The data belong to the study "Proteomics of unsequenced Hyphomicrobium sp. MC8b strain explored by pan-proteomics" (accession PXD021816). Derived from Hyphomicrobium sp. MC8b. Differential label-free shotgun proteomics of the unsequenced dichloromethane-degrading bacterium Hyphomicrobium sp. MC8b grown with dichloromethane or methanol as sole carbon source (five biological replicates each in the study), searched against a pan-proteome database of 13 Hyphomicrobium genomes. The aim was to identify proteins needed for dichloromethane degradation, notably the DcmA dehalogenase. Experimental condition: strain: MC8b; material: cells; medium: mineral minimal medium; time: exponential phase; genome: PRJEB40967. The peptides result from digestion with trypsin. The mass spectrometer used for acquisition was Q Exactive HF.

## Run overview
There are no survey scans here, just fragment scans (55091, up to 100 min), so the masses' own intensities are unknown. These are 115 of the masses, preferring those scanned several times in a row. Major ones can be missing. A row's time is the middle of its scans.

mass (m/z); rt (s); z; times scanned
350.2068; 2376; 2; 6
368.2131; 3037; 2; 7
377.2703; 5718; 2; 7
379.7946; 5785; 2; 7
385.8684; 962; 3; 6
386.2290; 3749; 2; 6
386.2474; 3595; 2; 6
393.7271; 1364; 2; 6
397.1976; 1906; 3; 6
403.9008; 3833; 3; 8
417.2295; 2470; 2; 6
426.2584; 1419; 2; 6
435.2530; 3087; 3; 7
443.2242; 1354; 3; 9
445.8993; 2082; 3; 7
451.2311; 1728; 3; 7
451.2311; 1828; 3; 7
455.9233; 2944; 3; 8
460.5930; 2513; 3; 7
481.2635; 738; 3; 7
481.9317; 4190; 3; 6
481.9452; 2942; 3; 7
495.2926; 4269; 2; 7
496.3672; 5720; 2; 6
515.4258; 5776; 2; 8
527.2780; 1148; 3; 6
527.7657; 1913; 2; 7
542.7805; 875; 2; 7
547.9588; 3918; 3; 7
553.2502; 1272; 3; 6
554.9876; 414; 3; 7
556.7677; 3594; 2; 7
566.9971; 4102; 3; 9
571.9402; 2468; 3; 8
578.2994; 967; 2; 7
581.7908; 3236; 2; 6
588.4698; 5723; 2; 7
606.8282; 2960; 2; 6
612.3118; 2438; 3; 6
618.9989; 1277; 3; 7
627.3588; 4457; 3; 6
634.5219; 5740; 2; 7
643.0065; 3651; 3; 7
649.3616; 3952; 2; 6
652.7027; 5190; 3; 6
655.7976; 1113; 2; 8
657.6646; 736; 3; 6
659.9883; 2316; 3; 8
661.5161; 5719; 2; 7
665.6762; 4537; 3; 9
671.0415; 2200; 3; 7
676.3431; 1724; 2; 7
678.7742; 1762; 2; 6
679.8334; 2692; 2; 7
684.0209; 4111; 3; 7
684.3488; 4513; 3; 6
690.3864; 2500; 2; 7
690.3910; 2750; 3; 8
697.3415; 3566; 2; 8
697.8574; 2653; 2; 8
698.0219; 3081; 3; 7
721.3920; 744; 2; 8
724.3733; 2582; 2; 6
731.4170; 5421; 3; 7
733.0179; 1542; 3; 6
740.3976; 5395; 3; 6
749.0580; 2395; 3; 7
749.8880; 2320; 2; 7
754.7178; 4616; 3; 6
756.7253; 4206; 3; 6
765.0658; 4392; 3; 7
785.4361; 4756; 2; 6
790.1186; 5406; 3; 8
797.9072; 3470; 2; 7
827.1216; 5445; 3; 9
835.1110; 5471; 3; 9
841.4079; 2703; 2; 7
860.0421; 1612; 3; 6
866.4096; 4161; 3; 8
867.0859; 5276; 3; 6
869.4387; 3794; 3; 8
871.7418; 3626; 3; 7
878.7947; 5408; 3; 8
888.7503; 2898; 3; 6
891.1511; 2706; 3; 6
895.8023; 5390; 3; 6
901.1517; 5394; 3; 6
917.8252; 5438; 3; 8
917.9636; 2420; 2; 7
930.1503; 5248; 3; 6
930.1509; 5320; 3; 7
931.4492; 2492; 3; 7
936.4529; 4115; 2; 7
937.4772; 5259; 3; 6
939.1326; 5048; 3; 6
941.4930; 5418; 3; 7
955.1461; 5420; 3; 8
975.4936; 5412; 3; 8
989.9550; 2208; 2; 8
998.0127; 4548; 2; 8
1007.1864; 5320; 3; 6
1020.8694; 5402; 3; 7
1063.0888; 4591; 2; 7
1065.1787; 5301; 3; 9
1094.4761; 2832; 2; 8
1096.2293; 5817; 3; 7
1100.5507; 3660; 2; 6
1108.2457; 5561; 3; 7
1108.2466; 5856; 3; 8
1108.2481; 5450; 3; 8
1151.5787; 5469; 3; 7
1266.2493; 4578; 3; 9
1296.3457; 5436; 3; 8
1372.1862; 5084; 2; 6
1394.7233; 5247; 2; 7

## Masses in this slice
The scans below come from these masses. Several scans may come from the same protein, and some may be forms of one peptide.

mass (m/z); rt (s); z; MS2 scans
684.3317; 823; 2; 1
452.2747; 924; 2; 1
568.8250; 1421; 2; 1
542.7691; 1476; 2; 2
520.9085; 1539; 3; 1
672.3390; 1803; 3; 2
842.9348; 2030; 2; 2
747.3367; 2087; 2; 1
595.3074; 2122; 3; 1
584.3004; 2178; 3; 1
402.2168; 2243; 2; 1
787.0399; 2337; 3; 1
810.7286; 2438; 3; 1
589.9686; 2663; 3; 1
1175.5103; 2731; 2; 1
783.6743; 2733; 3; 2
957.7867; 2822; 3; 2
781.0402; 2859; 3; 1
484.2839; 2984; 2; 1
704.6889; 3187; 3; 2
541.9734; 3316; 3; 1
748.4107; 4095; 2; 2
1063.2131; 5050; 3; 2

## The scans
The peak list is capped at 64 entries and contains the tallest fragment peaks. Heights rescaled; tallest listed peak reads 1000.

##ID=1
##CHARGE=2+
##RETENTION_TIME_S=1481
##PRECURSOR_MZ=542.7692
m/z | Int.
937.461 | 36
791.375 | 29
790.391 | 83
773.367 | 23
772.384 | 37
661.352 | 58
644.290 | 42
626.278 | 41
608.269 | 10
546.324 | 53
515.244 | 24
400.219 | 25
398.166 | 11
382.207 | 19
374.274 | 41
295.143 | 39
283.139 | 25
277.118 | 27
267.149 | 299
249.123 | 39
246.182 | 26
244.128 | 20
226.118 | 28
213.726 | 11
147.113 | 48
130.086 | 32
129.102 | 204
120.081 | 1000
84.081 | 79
Best match: FFEDGDKVK
Assignment confidence: confident
Not ruled out: none
Identified fragments: 147.113 (y1) | 246.182 (y2) | 374.274 (y3) | 546.324 (y5) | 661.352 (y6) | 790.391 (y7) | 937.461 (y8) | 295.143 (b2) | 129.102 (y1-18) | 130.086 (y1-17) | 772.384 (y7-18) | 773.367 (y7-17) | 267.149 (a2) | 244.128 (int. DK) | 249.123 (int. FE-28) | 277.118 (int. FE) | 400.219 (int. GDKV) | 84.081 (immonium K-17) | 120.081 (immonium F)

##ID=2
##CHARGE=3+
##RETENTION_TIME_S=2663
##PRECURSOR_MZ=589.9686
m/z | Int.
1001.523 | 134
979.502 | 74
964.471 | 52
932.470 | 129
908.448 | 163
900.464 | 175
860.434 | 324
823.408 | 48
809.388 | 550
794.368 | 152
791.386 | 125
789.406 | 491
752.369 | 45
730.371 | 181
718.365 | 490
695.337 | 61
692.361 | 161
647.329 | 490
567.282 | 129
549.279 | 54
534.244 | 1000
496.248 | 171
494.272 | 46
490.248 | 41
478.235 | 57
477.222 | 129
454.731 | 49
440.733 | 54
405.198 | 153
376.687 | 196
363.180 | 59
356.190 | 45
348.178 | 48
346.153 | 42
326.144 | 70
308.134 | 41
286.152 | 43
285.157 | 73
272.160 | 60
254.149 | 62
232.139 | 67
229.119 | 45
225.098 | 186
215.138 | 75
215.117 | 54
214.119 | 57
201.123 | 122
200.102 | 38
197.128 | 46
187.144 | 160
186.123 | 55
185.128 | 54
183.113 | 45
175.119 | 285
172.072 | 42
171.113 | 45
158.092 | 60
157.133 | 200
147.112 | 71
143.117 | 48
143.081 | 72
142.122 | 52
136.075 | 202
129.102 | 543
Best match: SHTVAAQGGVAAALGNMGR
Assignment confidence: confident
Not ruled out: none
Identified fragments: 175.119 (y1) | 232.139 (y2) | 363.180 (y3) | 477.222 (y4) | 534.244 (y5) | 647.329 (y6) | 718.365 (y7) | 789.406 (y8) | 860.434 (y9) | 225.098 (b2) | 326.144 (b3) | 496.248 (b5) | 567.282 (b6) | 695.337 (b7) | 348.178 (b7(2+)) | 752.369 (b8) | 376.687 (b8(2+)) | 809.388 (b9) | 405.198 (b9(2+)) | 908.448 (b10) | 454.731 (b10(2+)) | 979.502 (b11) | 490.248 (b11(2+)) | 158.092 (y1-17) | 215.117 (y2-17) | 346.153 (y3-17) | 308.134 (b3-18) | 478.235 (b5-18) | 549.279 (b6-18) | 791.386 (b9-18) | 143.081 (int. AA) | 143.117 (int. VA-28) | 157.133 (int. AL-28) | 171.113 (int. VA) | 172.072 (int. GN) | 183.113 (int. TV-18) | 185.128 (int. AL) | 200.102 (int. AQ) | 201.123 (int. TV) | 214.119 (int. GGV) | 254.149 (int. TVA-18) | 272.160 (int. TVA) | 285.157 (int. LGN) | 356.190 (int. ALGN)

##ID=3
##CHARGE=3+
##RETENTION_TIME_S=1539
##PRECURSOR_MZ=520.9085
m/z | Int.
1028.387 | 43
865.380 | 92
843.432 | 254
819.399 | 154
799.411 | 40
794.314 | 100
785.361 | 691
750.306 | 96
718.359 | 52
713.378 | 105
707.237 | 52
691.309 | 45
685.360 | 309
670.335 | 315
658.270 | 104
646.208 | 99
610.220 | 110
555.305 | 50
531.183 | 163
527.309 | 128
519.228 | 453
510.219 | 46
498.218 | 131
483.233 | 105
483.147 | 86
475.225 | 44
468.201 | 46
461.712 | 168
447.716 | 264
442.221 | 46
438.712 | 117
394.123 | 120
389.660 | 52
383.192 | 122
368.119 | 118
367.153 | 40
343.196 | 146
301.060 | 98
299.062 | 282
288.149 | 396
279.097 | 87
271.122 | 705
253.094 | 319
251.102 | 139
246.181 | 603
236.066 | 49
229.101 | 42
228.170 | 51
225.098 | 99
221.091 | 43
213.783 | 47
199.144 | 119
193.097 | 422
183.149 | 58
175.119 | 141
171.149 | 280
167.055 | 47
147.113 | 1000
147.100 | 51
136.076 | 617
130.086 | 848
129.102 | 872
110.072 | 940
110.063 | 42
Best match: MRPGIDDHDYDVK
Assignment confidence: confident
Not ruled out: none
Identified fragments: 147.113 (y1) | 246.181 (y2) | 288.149 (b2) | 442.221 (b4) | 555.305 (b5) | 670.335 (b6) | 785.361 (b7) | 461.712 (b8(2+)) | 519.228 (b9(2+)) | 658.270 (b11(2+)) | 129.102 (y1-18) | 130.086 (y1-17) | 228.170 (y2-18) | 343.196 (y3-18) | 271.122 (b2-17) | 510.219 (b9-18(2+)) | 527.309 (a5) | 225.098 (int. DH-28) | 251.102 (int. DY-28) | 253.094 (int. DH) | 279.097 (int. DY) | 368.119 (int. DDH) | 383.192 (int. PGID) | 394.123 (int. DYD) | 483.147 (int. DDHD) | 498.218 (int. PGIDD) | 531.183 (int. DHDY) | 110.072 (immonium H) | 136.076 (immonium Y)

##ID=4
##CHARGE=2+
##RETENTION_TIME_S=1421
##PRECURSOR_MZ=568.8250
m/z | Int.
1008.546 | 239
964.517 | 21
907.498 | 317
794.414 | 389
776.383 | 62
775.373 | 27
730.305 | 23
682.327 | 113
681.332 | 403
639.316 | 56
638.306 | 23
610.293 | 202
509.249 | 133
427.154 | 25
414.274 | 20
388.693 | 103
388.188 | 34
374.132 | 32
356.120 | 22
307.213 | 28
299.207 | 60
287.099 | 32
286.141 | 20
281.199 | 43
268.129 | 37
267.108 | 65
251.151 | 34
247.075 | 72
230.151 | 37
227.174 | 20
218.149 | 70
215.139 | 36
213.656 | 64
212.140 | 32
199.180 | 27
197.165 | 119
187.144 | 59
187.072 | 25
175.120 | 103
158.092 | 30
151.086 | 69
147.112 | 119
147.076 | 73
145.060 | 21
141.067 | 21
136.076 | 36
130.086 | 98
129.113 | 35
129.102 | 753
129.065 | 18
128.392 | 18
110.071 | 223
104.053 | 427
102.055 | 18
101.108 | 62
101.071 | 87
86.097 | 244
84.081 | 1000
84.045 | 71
Best match: KTILATGGYGR
Assignment confidence: confident
Not ruled out: none
Identified fragments: 175.120 (y1) | 509.249 (y5) | 610.293 (y6) | 681.332 (y7) | 794.414 (y8) | 907.498 (y9) | 1008.546 (y10) | 230.151 (b2) | 158.092 (y1-17) | 212.140 (b2-18) | 101.108 (a1) | 84.081 (immonium K-17) | 86.097 (immonium L/I) | 129.113 (immonium R) | 136.076 (immonium Y)

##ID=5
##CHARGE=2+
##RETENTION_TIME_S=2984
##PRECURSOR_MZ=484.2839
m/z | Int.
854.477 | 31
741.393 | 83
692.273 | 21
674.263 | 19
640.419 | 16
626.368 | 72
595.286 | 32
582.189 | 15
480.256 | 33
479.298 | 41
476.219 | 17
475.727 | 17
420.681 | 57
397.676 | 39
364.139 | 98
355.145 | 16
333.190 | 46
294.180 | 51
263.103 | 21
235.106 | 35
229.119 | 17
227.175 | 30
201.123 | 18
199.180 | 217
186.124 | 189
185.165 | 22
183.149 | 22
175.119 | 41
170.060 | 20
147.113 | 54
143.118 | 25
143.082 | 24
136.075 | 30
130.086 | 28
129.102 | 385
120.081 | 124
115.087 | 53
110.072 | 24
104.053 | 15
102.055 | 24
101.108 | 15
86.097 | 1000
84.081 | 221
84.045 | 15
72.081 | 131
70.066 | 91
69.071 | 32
Best match: ILDFGKFK
Assignment confidence: confident
Not ruled out: none
Identified fragments: 147.113 (y1) | 294.180 (y2) | 479.298 (y4) | 626.368 (y5) | 741.393 (y6) | 854.477 (y7) | 227.175 (b2) | 129.102 (y1-18) | 130.086 (y1-17) | 199.180 (a2) | 186.124 (int. GK) | 201.123 (int. LD-28) | 229.119 (int. LD) | 235.106 (int. DF-28) | 263.103 (int. DF) | 333.190 (int. FGK) | 84.081 (immonium K-17) | 86.097 (immonium L/I) | 101.108 (immonium K) | 120.081 (immonium F)

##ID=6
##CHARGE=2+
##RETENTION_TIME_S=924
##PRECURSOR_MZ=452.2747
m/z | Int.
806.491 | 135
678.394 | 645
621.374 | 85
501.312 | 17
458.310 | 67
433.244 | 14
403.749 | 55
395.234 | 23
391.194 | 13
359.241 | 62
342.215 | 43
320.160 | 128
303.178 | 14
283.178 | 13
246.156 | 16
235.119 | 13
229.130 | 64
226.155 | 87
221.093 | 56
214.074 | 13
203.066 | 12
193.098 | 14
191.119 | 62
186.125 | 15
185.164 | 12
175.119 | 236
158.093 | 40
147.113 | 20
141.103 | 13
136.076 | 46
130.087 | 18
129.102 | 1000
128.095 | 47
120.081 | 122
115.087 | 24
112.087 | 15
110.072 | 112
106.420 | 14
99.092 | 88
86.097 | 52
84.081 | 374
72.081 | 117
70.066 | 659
Best match: KAFPTLAR
Assignment confidence: possible
Not ruled out: PKFKNAAK (unlikely)
Identified fragments for the first candidate: 175.119 (y1) | 246.156 (y2) | 359.241 (y3) | 158.093 (y1-17) | 229.130 (y2-17) | 342.215 (y3-17) | 70.066 (immonium P) | 84.081 (immonium K-17) | 86.097 (immonium L/I) | 112.087 (immonium R-17) | 120.081 (immonium F)

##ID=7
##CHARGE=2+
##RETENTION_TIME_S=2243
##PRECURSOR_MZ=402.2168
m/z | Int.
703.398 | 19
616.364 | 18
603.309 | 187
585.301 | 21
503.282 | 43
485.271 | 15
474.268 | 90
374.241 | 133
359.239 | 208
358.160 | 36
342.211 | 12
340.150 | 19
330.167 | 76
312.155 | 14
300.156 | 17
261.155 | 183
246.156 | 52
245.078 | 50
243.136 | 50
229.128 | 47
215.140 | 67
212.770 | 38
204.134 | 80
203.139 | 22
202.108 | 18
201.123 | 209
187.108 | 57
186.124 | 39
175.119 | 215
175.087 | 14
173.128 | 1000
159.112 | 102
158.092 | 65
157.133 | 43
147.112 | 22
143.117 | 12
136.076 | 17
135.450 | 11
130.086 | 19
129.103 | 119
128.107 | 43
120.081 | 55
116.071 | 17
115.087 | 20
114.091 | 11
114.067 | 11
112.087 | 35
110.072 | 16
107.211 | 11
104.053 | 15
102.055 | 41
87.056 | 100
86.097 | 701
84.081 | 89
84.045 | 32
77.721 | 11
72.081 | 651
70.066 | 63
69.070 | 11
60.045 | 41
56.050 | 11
Best match: SLEDLAR
Assignment confidence: likely
Not ruled out: none
Identified fragments: 175.119 (y1) | 246.156 (y2) | 359.239 (y3) | 474.268 (y4) | 603.309 (y5) | 201.123 (b2) | 330.167 (b3) | 158.092 (y1-17) | 229.128 (y2-17) | 342.211 (y3-17) | 585.301 (y5-18) | 312.155 (b3-18) | 60.045 (a1) | 173.128 (a2) | 215.140 (int. LE-28) | 243.136 (int. LE) | 245.078 (int. ED) | 300.156 (int. DLA) | 340.150 (int. LED-18) | 358.160 (int. LED) | 84.045 (immonium E-18) | 86.097 (immonium L/I) | 102.055 (immonium E) | 112.087 (immonium R-17)
Likely co-fragmented peptide: VSLELGGK (2+, m/z 401.74): 147.112 (y1) | 187.108 (b2) | 204.134 (y2) | 261.155 (y3) | 374.241 (y4) | 503.282 (y5) | 616.364 (y6) | 703.398 (y7)

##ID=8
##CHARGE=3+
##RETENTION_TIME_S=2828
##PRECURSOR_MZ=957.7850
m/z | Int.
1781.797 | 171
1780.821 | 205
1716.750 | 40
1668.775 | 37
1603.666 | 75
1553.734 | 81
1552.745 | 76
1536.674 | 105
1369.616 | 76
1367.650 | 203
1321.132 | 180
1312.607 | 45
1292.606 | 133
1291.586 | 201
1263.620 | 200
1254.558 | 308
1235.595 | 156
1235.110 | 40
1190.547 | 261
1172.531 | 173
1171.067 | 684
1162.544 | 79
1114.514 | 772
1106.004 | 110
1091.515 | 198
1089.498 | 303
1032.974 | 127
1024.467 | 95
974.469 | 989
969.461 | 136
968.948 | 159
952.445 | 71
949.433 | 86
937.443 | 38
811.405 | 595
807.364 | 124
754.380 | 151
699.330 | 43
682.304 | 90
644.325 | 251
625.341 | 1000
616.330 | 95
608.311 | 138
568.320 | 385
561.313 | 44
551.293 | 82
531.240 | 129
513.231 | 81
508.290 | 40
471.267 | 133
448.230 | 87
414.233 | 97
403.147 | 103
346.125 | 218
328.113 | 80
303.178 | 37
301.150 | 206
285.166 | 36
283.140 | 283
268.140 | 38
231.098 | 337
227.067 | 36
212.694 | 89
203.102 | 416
Best match: TEDGKIYQRPFGGMTTDYGEGPPAQR
Assignment confidence: confident
Not ruled out: none
Identified fragments: 303.178 (y2) | 471.267 (y4) | 568.320 (y5) | 625.341 (y6) | 754.380 (y7) | 811.405 (y8) | 974.469 (y9) | 1089.498 (y10) | 1190.547 (y11) | 1291.586 (y12) | 1536.674 (y15) | 968.948 (y18(2+)) | 1032.974 (y19(2+)) | 1114.514 (y20(2+)) | 1171.067 (y21(2+)) | 1235.110 (y22(2+)) | 1263.620 (y23(2+)) | 1321.132 (y24(2+)) | 231.098 (b2) | 346.125 (b3) | 403.147 (b4) | 531.240 (b5) | 644.325 (b6) | 949.433 (b17(2+)) | 285.166 (y2-18) | 551.293 (y5-17) | 608.311 (y6-17) | 1172.531 (y11-18) | 1024.467 (y19-17(2+)) | 1106.004 (y20-17(2+)) | 1162.544 (y21-17(2+)) | 1312.607 (y24-17(2+)) | 328.113 (b3-18) | 513.231 (b5-18) | 203.102 (a2) | 616.330 (a6) | 301.150 (int. DGK) | 414.233 (int. DGKI) | 448.230 (int. YQR) | 561.313 (int. IYQR)

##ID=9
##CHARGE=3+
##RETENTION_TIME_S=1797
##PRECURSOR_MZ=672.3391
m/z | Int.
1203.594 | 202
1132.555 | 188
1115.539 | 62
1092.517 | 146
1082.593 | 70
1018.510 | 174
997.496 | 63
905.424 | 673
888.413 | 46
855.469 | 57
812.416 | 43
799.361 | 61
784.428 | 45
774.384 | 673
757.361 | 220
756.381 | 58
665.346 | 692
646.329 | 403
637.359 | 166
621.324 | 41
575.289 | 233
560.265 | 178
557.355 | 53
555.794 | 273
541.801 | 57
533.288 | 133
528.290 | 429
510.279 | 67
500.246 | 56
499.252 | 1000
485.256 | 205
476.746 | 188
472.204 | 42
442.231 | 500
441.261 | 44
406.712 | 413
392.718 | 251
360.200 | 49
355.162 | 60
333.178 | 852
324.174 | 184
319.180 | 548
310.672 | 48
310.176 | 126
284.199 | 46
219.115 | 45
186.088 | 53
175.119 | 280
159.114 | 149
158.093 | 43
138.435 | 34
Best match: not identified

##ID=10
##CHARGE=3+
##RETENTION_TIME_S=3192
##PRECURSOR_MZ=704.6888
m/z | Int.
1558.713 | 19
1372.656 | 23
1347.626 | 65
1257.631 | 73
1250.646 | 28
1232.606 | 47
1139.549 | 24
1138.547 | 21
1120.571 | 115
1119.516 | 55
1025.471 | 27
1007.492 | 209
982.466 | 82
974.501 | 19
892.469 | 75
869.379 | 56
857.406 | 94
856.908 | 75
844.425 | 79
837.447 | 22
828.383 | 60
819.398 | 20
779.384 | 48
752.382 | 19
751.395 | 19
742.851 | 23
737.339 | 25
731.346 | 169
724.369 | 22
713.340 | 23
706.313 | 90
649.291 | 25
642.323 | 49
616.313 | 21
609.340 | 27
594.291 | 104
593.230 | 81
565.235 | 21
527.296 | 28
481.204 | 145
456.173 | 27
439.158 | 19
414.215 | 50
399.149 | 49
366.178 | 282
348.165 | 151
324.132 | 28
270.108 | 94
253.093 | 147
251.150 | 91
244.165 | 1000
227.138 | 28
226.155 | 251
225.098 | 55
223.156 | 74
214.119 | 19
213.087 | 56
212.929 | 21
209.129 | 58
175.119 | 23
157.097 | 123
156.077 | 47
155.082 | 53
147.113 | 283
Best match: GVGPEGDH(ox)IFLHLDHLDPK
Assignment confidence: unlikely
Not ruled out: GVGP(ox)EGDHIFLHLDHLDPK (unlikely)
Identified fragments for the first candidate: 147.113 (y1) | 244.165 (y2) | 609.340 (y5) | 724.369 (y6) | 837.447 (y7) | 974.501 (y8) | 157.097 (b2) | 214.119 (b3) | 1025.471 (b10) | 1138.547 (b11) | 226.155 (y2-18) | 227.138 (y2-17) | 366.178 (int. HLD) | 399.149 (int. PEGD) | 414.215 (int. H(ox)IF) | 481.204 (int. DHLD) | 527.296 (int. H(ox)IFL) | 1139.549 (b11 iso1)

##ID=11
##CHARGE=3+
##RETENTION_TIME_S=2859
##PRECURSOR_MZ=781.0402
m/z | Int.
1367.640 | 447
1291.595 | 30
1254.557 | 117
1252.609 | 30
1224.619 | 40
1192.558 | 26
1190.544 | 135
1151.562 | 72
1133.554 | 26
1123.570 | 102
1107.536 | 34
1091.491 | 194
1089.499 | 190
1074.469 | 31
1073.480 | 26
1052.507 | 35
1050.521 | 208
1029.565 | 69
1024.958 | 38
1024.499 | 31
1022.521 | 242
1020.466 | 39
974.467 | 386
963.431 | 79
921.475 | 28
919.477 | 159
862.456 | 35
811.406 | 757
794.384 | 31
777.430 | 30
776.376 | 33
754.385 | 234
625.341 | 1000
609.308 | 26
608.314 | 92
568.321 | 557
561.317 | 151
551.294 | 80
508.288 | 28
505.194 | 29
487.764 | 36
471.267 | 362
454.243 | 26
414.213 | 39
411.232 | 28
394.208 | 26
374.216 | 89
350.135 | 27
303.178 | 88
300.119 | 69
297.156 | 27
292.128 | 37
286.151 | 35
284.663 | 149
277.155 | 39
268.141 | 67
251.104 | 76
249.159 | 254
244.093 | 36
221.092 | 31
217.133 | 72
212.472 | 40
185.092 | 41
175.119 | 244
Relative to scan 8, the neutral mass is about 530.23 Da lighter. Recurring here: scan 8's y5, y6, y7, y8, y9, y10, y11 and y12.
Best match: IYQRPFGGMTTDYGEGPPAQR
Assignment confidence: confident
Not ruled out: none
Identified fragments: 175.119 (y1) | 303.178 (y2) | 374.216 (y3) | 471.267 (y4) | 568.321 (y5) | 284.663 (y5(2+)) | 625.341 (y6) | 754.385 (y7) | 811.406 (y8) | 974.467 (y9) | 1089.499 (y10) | 1190.544 (y11) | 1291.595 (y12) | 277.155 (b2) | 561.317 (b4) | 862.456 (b7) | 919.477 (b8) | 1050.521 (b9) | 1151.562 (b10) | 1252.609 (b11) | 1367.640 (b12) | 286.151 (y2-17) | 454.243 (y4-17) | 551.294 (y5-17) | 608.314 (y6-17) | 794.384 (y8-17) | 1133.554 (b10-18) | 249.159 (a2) | 1022.521 (a9) | 1123.570 (a10) | 1224.619 (a11) | 221.092 (int. YG) | 244.093 (int. GEG) | 292.128 (int. YQ) | 297.156 (int. PAQ) | 350.135 (int. YGE) | 394.208 (int. PPAQ)

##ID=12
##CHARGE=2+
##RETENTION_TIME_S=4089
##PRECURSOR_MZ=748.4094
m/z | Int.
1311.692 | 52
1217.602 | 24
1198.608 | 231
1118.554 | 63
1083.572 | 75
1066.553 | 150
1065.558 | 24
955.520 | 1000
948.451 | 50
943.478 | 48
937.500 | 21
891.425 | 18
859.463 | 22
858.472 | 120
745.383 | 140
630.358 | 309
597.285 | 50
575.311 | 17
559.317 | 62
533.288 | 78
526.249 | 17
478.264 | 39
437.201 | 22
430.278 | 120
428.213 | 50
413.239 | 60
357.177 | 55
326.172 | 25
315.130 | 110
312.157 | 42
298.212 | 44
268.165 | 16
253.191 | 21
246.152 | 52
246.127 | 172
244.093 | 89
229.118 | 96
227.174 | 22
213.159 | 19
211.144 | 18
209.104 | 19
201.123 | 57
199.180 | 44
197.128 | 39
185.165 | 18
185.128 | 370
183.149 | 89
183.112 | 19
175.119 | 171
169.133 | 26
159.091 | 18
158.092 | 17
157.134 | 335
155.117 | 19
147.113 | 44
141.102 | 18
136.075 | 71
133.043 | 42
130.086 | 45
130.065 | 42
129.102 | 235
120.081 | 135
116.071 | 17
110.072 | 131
Best match: ALIDQPLDAEAIAR
Assignment confidence: probable
Not ruled out: ALLDQPLDAEAIAR (unlikely)
Identified fragments for the first candidate: 175.119 (y1) | 430.278 (y4) | 559.317 (y5) | 630.358 (y6) | 745.383 (y7) | 858.472 (y8) | 955.520 (y9) | 478.264 (y9(2+)) | 1083.572 (y10) | 1198.608 (y11) | 1311.692 (y12) | 185.128 (b2) | 298.212 (b3) | 413.239 (b4) | 937.500 (b9) | 158.092 (y1-17) | 1065.558 (y10-18) | 533.288 (y10-18(2+)) | 157.134 (a2) | 183.149 (int. PL-28) | 199.180 (int. LI-28) | 201.123 (int. ID-28) | 211.144 (int. PL) | 227.174 (int. LI) | 229.118 (int. ID) | 244.093 (int. DQ) | 326.172 (int. PLD) | 357.177 (int. IDQ) | 526.249 (int. PLDAE) | 597.285 (int. PLDAEA)

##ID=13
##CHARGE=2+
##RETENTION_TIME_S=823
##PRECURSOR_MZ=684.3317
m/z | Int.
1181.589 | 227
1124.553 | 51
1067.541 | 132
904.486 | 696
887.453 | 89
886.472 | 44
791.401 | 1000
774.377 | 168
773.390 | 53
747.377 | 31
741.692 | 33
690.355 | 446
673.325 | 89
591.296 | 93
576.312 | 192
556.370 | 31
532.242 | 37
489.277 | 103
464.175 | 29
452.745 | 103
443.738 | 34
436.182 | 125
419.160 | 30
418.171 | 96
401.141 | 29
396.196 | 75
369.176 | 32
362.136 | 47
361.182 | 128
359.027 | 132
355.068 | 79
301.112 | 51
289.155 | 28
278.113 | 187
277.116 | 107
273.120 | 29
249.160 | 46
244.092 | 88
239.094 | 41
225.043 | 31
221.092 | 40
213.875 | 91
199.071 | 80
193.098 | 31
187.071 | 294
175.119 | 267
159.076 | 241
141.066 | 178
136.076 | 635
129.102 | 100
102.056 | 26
Best match: GEGGYLTNSKGER
Assignment confidence: confident
Not ruled out: none
Identified fragments: 175.119 (y1) | 361.182 (y3) | 489.277 (y4) | 576.312 (y5) | 690.355 (y6) | 791.401 (y7) | 396.196 (y7(2+)) | 904.486 (y8) | 452.745 (y8(2+)) | 1067.541 (y9) | 1124.553 (y10) | 1181.589 (y11) | 591.296 (y11(2+)) | 187.071 (b2) | 244.092 (b3) | 301.112 (b4) | 464.175 (b5) | 673.325 (y6-17) | 773.390 (y7-18) | 774.377 (y7-17) | 886.472 (y8-18) | 887.453 (y8-17) | 443.738 (y8-18(2+)) | 159.076 (a2) | 273.120 (a4) | 436.182 (a5) | 193.098 (int. GY-28) | 221.092 (int. GY) | 278.113 (int. GGY) | 102.056 (immonium E) | 136.076 (immonium Y)

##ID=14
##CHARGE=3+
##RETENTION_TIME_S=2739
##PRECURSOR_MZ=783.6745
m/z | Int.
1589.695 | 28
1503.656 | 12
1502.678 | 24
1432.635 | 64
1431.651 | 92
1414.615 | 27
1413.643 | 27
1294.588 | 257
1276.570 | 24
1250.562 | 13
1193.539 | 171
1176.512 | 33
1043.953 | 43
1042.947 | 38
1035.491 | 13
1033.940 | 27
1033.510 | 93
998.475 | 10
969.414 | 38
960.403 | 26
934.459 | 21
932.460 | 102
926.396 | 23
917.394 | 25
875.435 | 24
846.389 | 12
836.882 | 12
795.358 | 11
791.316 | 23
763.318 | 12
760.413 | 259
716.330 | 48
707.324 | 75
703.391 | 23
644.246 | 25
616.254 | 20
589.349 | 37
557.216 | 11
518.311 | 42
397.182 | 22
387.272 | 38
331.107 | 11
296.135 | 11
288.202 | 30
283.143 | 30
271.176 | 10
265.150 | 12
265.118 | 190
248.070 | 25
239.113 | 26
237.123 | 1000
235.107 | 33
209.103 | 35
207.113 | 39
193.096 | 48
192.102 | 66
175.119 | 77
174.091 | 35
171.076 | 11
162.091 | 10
Best match: TYFSC(cam)TSAHTC(cam)TGDGNAMVLR
Assignment confidence: confident
Not ruled out: none
Identified fragments: 175.119 (y1) | 288.202 (y2) | 387.272 (y3) | 518.311 (y4) | 589.349 (y5) | 703.391 (y6) | 760.413 (y7) | 875.435 (y8) | 932.460 (y9) | 1033.510 (y10) | 1193.539 (y11) | 1294.588 (y12) | 1431.651 (y13) | 716.330 (y13(2+)) | 1502.678 (y14) | 795.358 (y15(2+)) | 969.414 (y18(2+)) | 1042.947 (y19(2+)) | 265.118 (b2) | 271.176 (y2-17) | 1176.512 (y11-17) | 1276.570 (y12-18) | 1413.643 (y13-18) | 1414.615 (y13-17) | 707.324 (y13-18(2+)) | 836.882 (y16-18(2+)) | 917.394 (y17-17(2+)) | 960.403 (y18-18(2+)) | 1033.940 (y19-18(2+)) | 237.123 (a2) | 207.113 (int. FS-28) | 209.103 (int. AH) | 235.107 (int. FS) | 239.113 (int. HT) | 248.070 (int. SC(cam)) | 296.135 (int. SAH) | 397.182 (int. TSAH)

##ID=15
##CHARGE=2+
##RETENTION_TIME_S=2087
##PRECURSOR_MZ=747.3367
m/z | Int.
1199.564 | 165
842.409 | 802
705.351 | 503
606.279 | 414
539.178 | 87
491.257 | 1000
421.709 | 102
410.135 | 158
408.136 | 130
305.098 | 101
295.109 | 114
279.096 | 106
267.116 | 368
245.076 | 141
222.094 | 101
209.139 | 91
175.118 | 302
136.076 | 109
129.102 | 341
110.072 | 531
Best match: MYDELHVDGGTTR
Assignment confidence: confident
Not ruled out: none
Identified fragments: 175.118 (y1) | 491.257 (y5) | 606.279 (y6) | 705.351 (y7) | 842.409 (y8) | 421.709 (y8(2+)) | 1199.564 (y11) | 295.109 (b2) | 410.135 (b3) | 539.178 (b4) | 267.116 (a2) | 245.076 (int. DE) | 279.096 (int. YD) | 408.136 (int. YDE) | 110.072 (immonium H) | 136.076 (immonium Y)

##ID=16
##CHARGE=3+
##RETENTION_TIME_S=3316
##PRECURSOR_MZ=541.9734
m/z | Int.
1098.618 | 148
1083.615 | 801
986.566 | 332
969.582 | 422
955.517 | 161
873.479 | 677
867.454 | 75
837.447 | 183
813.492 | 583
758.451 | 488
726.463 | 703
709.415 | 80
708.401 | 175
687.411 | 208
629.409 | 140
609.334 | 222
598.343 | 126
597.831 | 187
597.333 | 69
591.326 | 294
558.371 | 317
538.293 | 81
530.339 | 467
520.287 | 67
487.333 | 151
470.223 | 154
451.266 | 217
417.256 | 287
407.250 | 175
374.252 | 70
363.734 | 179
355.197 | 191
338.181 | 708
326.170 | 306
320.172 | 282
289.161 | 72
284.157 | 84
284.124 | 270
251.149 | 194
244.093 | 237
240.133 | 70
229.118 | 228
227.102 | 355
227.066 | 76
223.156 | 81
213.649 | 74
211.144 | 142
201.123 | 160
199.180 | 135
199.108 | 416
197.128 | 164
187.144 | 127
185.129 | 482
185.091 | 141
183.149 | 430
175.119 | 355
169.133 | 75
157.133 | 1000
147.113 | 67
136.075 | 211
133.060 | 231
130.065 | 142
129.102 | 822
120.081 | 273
Against scan 12, the neutral mass is about 128.09 Da heavier. Shared peaks include scan 12's b2. Moved by the same mass: scan 12's y4 to 558.371 (y5 here), y5 to 687.411 (y6 here), y6 to 758.451 (y7 here), y7 to 873.479 (y8 here), y8 to 986.566 (y9 here).
Best match: ALIDQPLDAEAIARK
Assignment confidence: likely
Not ruled out: ALLDQPLDAEAIARK (unlikely)
Identified fragments for the first candidate: 147.113 (y1) | 374.252 (y3) | 487.333 (y4) | 558.371 (y5) | 687.411 (y6) | 758.451 (y7) | 873.479 (y8) | 986.566 (y9) | 1083.615 (y10) | 185.129 (b2) | 129.102 (y1-18) | 597.333 (y11-18(2+)) | 597.831 (y11-17(2+)) | 157.133 (a2) | 326.170 (int. PLD)

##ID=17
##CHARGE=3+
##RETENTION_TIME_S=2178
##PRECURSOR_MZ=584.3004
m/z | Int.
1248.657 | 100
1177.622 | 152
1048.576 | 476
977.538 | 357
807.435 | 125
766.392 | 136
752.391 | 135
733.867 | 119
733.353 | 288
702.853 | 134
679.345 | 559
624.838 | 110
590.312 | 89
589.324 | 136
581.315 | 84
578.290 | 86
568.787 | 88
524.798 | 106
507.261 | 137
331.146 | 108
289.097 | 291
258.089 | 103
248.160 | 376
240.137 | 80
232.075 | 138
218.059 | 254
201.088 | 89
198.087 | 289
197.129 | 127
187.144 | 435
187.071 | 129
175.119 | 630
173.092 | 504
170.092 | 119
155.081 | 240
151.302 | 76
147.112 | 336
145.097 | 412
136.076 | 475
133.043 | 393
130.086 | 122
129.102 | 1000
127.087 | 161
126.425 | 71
Best match: ATLGC(cam)AEAGLKTAC(cam)VTK
Assignment confidence: confident
Not ruled out: none
Identified fragments: 147.112 (y1) | 248.160 (y2) | 507.261 (y4) | 578.290 (y5) | 679.345 (y6) | 807.435 (y7) | 977.538 (y9) | 1048.576 (y10) | 524.798 (y10(2+)) | 1177.622 (y11) | 589.324 (y11(2+)) | 1248.657 (y12) | 624.838 (y12(2+)) | 733.353 (y14(2+)) | 173.092 (b2) | 129.102 (y1-18) | 130.086 (y1-17) | 155.081 (b2-18) | 145.097 (a2) | 201.088 (int. AE) | 218.059 (int. GC(cam)) | 232.075 (int. C(cam)A) | 289.097 (int. GC(cam)A) | 133.043 (immonium C(cam))

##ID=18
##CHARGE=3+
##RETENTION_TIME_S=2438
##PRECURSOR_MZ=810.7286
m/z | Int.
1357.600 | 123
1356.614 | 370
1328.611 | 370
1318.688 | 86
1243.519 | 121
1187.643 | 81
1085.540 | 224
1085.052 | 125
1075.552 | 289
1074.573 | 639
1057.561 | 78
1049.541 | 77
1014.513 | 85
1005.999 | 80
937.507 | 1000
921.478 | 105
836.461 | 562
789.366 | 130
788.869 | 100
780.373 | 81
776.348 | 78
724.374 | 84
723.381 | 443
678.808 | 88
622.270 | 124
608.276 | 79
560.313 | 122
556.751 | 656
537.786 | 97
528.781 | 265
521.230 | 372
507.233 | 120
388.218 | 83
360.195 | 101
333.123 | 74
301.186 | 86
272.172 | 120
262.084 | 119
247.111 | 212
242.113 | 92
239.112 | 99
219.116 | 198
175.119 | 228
Best match: TC(cam)AAADRTGHAMLHTLYGQSLR
Assignment confidence: confident
Not ruled out: none
Identified fragments: 175.119 (y1) | 560.313 (y5) | 723.381 (y6) | 836.461 (y7) | 937.507 (y8) | 1074.573 (y9) | 537.786 (y9(2+)) | 1187.643 (y10) | 1318.688 (y11) | 1049.541 (y19(2+)) | 1085.052 (y20(2+)) | 262.084 (b2) | 333.123 (b3) | 521.230 (b10(2+)) | 556.751 (b11(2+)) | 1243.519 (b12) | 622.270 (b12(2+)) | 1356.614 (b13) | 678.808 (b13(2+)) | 528.781 (y9-18(2+)) | 788.869 (b15-18(2+)) | 1328.611 (a13) | 239.112 (int. HT) | 789.366 (b15-18(2+) iso1)

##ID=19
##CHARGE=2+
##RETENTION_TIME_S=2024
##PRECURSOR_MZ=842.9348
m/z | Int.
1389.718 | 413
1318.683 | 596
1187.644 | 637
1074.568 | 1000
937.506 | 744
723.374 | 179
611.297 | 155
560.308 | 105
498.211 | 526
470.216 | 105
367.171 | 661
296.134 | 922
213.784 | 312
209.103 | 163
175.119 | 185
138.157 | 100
Compared with scan 18, this peptide measures about 745.31 Da lighter. Recurring here: scan 18's y1, y5, y6, y8, y9, y10 and y11. Shifted by that mass: that scan's b12 to 498.211 (b5 here), b13 to 611.297 (b6 here).
Best match: TGHAMLHTLYGQSLR
Assignment confidence: confident
Not ruled out: none
Identified fragments: 175.119 (y1) | 560.308 (y5) | 723.374 (y6) | 937.506 (y8) | 1074.568 (y9) | 1187.644 (y10) | 1318.683 (y11) | 1389.718 (y12) | 296.134 (b3) | 367.171 (b4) | 498.211 (b5) | 611.297 (b6) | 470.216 (a5) | 209.103 (int. HA)

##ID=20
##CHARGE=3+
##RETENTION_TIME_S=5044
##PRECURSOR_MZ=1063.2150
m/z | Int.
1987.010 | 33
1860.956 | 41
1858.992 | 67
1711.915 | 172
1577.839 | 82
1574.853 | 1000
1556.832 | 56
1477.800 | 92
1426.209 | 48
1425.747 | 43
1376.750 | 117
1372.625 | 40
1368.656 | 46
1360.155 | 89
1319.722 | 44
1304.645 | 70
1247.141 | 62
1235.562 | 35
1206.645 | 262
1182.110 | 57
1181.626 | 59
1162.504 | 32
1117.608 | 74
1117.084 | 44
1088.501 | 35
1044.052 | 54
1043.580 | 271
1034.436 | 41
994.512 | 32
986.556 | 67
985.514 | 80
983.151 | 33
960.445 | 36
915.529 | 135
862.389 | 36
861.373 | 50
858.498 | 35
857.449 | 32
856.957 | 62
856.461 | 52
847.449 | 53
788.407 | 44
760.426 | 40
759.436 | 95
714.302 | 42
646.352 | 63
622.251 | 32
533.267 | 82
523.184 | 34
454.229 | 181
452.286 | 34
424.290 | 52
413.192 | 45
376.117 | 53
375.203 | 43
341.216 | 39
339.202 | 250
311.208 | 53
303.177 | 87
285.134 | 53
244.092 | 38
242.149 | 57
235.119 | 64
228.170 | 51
Best match: AGLPLQDMEFVQFHPTGIYGAGVLITEGAR
Assignment confidence: confident
Not ruled out: none
Identified fragments: 303.177 (y3) | 533.267 (y5) | 646.352 (y6) | 759.436 (y7) | 858.498 (y8) | 915.529 (y9) | 986.556 (y10) | 1043.580 (y11) | 1206.645 (y12) | 1319.722 (y13) | 1376.750 (y14) | 1477.800 (y15) | 1574.853 (y16) | 1711.915 (y17) | 856.461 (y17(2+)) | 1858.992 (y18) | 1987.010 (y19) | 1117.084 (y21(2+)) | 1181.626 (y22(2+)) | 1247.141 (y23(2+)) | 1304.645 (y24(2+)) | 1368.656 (y25(2+)) | 242.149 (b3) | 339.202 (b4) | 452.286 (b5) | 1556.832 (y16-18) | 847.449 (y17-18(2+)) | 985.514 (y19-17(2+)) | 1360.155 (y25-17(2+)) | 311.208 (a4) | 424.290 (a5) | 235.119 (int. HP) | 244.092 (int. QD) | 285.134 (int. FH) | 341.216 (int. AGVL) | 375.203 (int. FVQ) | 376.117 (int. DME) | 413.192 (int. QFH) | 454.229 (int. PLQD) | 523.184 (int. DMEF) | 856.957 (y17(2+) iso1)

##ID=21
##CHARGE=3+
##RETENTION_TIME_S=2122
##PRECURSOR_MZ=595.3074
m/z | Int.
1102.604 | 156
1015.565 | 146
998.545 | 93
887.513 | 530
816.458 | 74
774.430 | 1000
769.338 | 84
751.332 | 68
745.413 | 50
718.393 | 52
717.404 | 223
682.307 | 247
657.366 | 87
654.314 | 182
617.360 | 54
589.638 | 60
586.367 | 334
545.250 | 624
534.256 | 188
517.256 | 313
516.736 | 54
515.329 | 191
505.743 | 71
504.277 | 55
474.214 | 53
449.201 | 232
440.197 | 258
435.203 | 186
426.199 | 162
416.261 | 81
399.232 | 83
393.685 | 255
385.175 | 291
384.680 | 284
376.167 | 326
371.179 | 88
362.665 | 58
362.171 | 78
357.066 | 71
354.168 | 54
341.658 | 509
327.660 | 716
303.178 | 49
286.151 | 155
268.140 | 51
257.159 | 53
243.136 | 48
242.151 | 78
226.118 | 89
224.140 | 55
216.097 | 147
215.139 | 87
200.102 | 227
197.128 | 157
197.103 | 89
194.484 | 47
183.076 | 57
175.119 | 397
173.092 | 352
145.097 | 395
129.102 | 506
Best match: GREMAHSQLGMAVLQR
Assignment confidence: confident
Not ruled out: none
Identified fragments: 175.119 (y1) | 303.178 (y2) | 416.261 (y3) | 515.329 (y4) | 586.367 (y5) | 717.404 (y6) | 774.430 (y7) | 887.513 (y8) | 1015.565 (y9) | 1102.604 (y10) | 474.214 (b4) | 545.250 (b5) | 682.307 (b6) | 341.658 (b6(2+)) | 769.338 (b7) | 385.175 (b7(2+)) | 449.201 (b8(2+)) | 505.743 (b9(2+)) | 534.256 (b10(2+)) | 286.151 (y2-17) | 399.232 (y3-17) | 998.545 (y9-17) | 197.103 (b2-17) | 751.332 (b7-18) | 376.167 (b7-18(2+)) | 440.197 (b8-18(2+)) | 517.256 (a5) | 654.314 (a6) | 589.638 (parent-17(3+)) | 216.097 (int. SQ) | 242.151 (int. QL)

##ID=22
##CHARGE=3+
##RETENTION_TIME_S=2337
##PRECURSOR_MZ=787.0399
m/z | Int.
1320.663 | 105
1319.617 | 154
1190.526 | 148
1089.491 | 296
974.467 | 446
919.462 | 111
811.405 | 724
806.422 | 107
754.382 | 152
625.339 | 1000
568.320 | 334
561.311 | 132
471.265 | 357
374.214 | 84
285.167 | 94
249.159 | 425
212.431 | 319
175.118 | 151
Best match: IYQRPFGGM(ox)TTDYGEGPPAQR via the M+2 peak
Assignment confidence: probable
Not ruled out: IYQRP(ox)FGGMTTDYGEGPPAQR via the M+2 peak (unlikely)
Identified fragments for the first candidate: 175.118 (y1) | 374.214 (y3) | 471.265 (y4) | 568.320 (y5) | 625.339 (y6) | 754.382 (y7) | 811.405 (y8) | 974.467 (y9) | 1089.491 (y10) | 1190.526 (y11) | 561.311 (b4) | 285.167 (y2-18) | 249.159 (a2)

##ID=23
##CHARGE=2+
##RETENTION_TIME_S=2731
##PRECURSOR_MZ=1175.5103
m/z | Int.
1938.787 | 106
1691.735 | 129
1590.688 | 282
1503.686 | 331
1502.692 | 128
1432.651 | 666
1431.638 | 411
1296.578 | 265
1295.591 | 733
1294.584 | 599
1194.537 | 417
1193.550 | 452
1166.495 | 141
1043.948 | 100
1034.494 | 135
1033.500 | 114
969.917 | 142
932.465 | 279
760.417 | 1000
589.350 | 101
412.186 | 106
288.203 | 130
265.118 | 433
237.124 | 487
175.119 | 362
Best match: TYFSC(cam)TSAHTC(cam)TGDGNAMVLR via the M+1 peak
Assignment confidence: confident
Not ruled out: none
Identified fragments: 175.119 (y1) | 288.203 (y2) | 589.350 (y5) | 760.417 (y7) | 932.465 (y9) | 1033.500 (y10) | 1193.550 (y11) | 1294.584 (y12) | 1431.638 (y13) | 1502.692 (y14) | 265.118 (b2) | 412.186 (b3) | 237.124 (a2) | 1166.495 (parent-17(2+)) | 1295.591 (y12 iso1) | 1432.651 (y13 iso1) | 1503.686 (y14 iso1)

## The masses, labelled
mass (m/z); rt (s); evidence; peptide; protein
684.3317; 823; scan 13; GEGGYLTNSKGER; Succinate dehydrogenase flavoprotein subunit (A0A1I7NSN5)
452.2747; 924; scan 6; KAFPTLAR (only a guess); -
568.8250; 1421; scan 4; KTILATGGYGR; Succinate dehydrogenase flavoprotein subunit (A0A1I7NSN5)
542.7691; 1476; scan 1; FFEDGDKVK; a variant or close relative of infC
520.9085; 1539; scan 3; MRPGIDDHDYDVK; infC
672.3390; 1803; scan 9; no label; -
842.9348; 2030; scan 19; TGHAMLHTLYGQSLR; Succinate dehydrogenase flavoprotein subunit (A0A1I7NSN5)
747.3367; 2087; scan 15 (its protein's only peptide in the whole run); MYDELHVDGGTTR; Patatin (N0BFR2) (rests on one peptide)
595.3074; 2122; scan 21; GREMAHSQLGMAVLQR; infC
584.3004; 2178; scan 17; ATLGC(cam)AEAGLKTAC(cam)VTK; Succinate dehydrogenase flavoprotein subunit (A0A1I7NSN5)
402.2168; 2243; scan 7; SLEDLAR (uncertain); -
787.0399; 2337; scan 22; IYQRPFGGM(ox)TTDYGEGPPAQR via the M+2 peak (site uncertain); Succinate dehydrogenase flavoprotein subunit (A0A1I7NSN5)
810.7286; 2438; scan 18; TC(cam)AAADRTGHAMLHTLYGQSLR; Succinate dehydrogenase flavoprotein subunit (A0A1I7NSN5)
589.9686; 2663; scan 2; SHTVAAQGGVAAALGNMGR; Succinate dehydrogenase flavoprotein subunit (A0A1I7NSN5)
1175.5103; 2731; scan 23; TYFSC(cam)TSAHTC(cam)TGDGNAMVLR via the M+1 peak; Succinate dehydrogenase flavoprotein subunit (A0A1I7NSN5)
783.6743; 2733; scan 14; TYFSC(cam)TSAHTC(cam)TGDGNAMVLR; Succinate dehydrogenase flavoprotein subunit (A0A1I7NSN5)
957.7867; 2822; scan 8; TEDGKIYQRPFGGMTTDYGEGPPAQR; Succinate dehydrogenase flavoprotein subunit (A0A1I7NSN5)
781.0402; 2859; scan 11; IYQRPFGGMTTDYGEGPPAQR; Succinate dehydrogenase flavoprotein subunit (A0A1I7NSN5)
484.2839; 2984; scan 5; ILDFGKFK; infC
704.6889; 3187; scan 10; GVGPEGDH(ox)IFLHLDHLDPK (only a guess); a variant or close relative of Succinate dehydrogenase flavoprotein subunit (A0A1I7NSN5), if the peptide is right
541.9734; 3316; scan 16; ALIDQPLDAEAIARK (I or L uncertain); hslV
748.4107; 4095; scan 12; ALIDQPLDAEAIAR; hslV
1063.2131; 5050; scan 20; AGLPLQDMEFVQFHPTGIYGAGVLITEGAR; Succinate dehydrogenase flavoprotein subunit (A0A1I7NSN5)

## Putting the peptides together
- Scans 1, 3, 5 and 21: 4 peptides of Translation initiation factor IF-3 (infC, A0A1I7MU86, Hyphomicrobium facile) or of its close relatives.
- Scans 2, 4, 8, 11, 13, 14, 17, 18, 19, 20, 22 and 23: 10 peptides of Succinate dehydrogenase flavoprotein subunit (SAMN04488557_3287, A0A1I7NSN5, Hyphomicrobium facile). These scans cover residues 43-59, 65-83, 130-177 and 219-293 of its 615 residues. Scan 10 may belong here too.
- Scans 12 and 16: 2 peptides of ATP-dependent protease subunit HslV (hslV, A0A1I7NT76, Hyphomicrobium facile). These scans cover residues 150-164 of its 189 residues.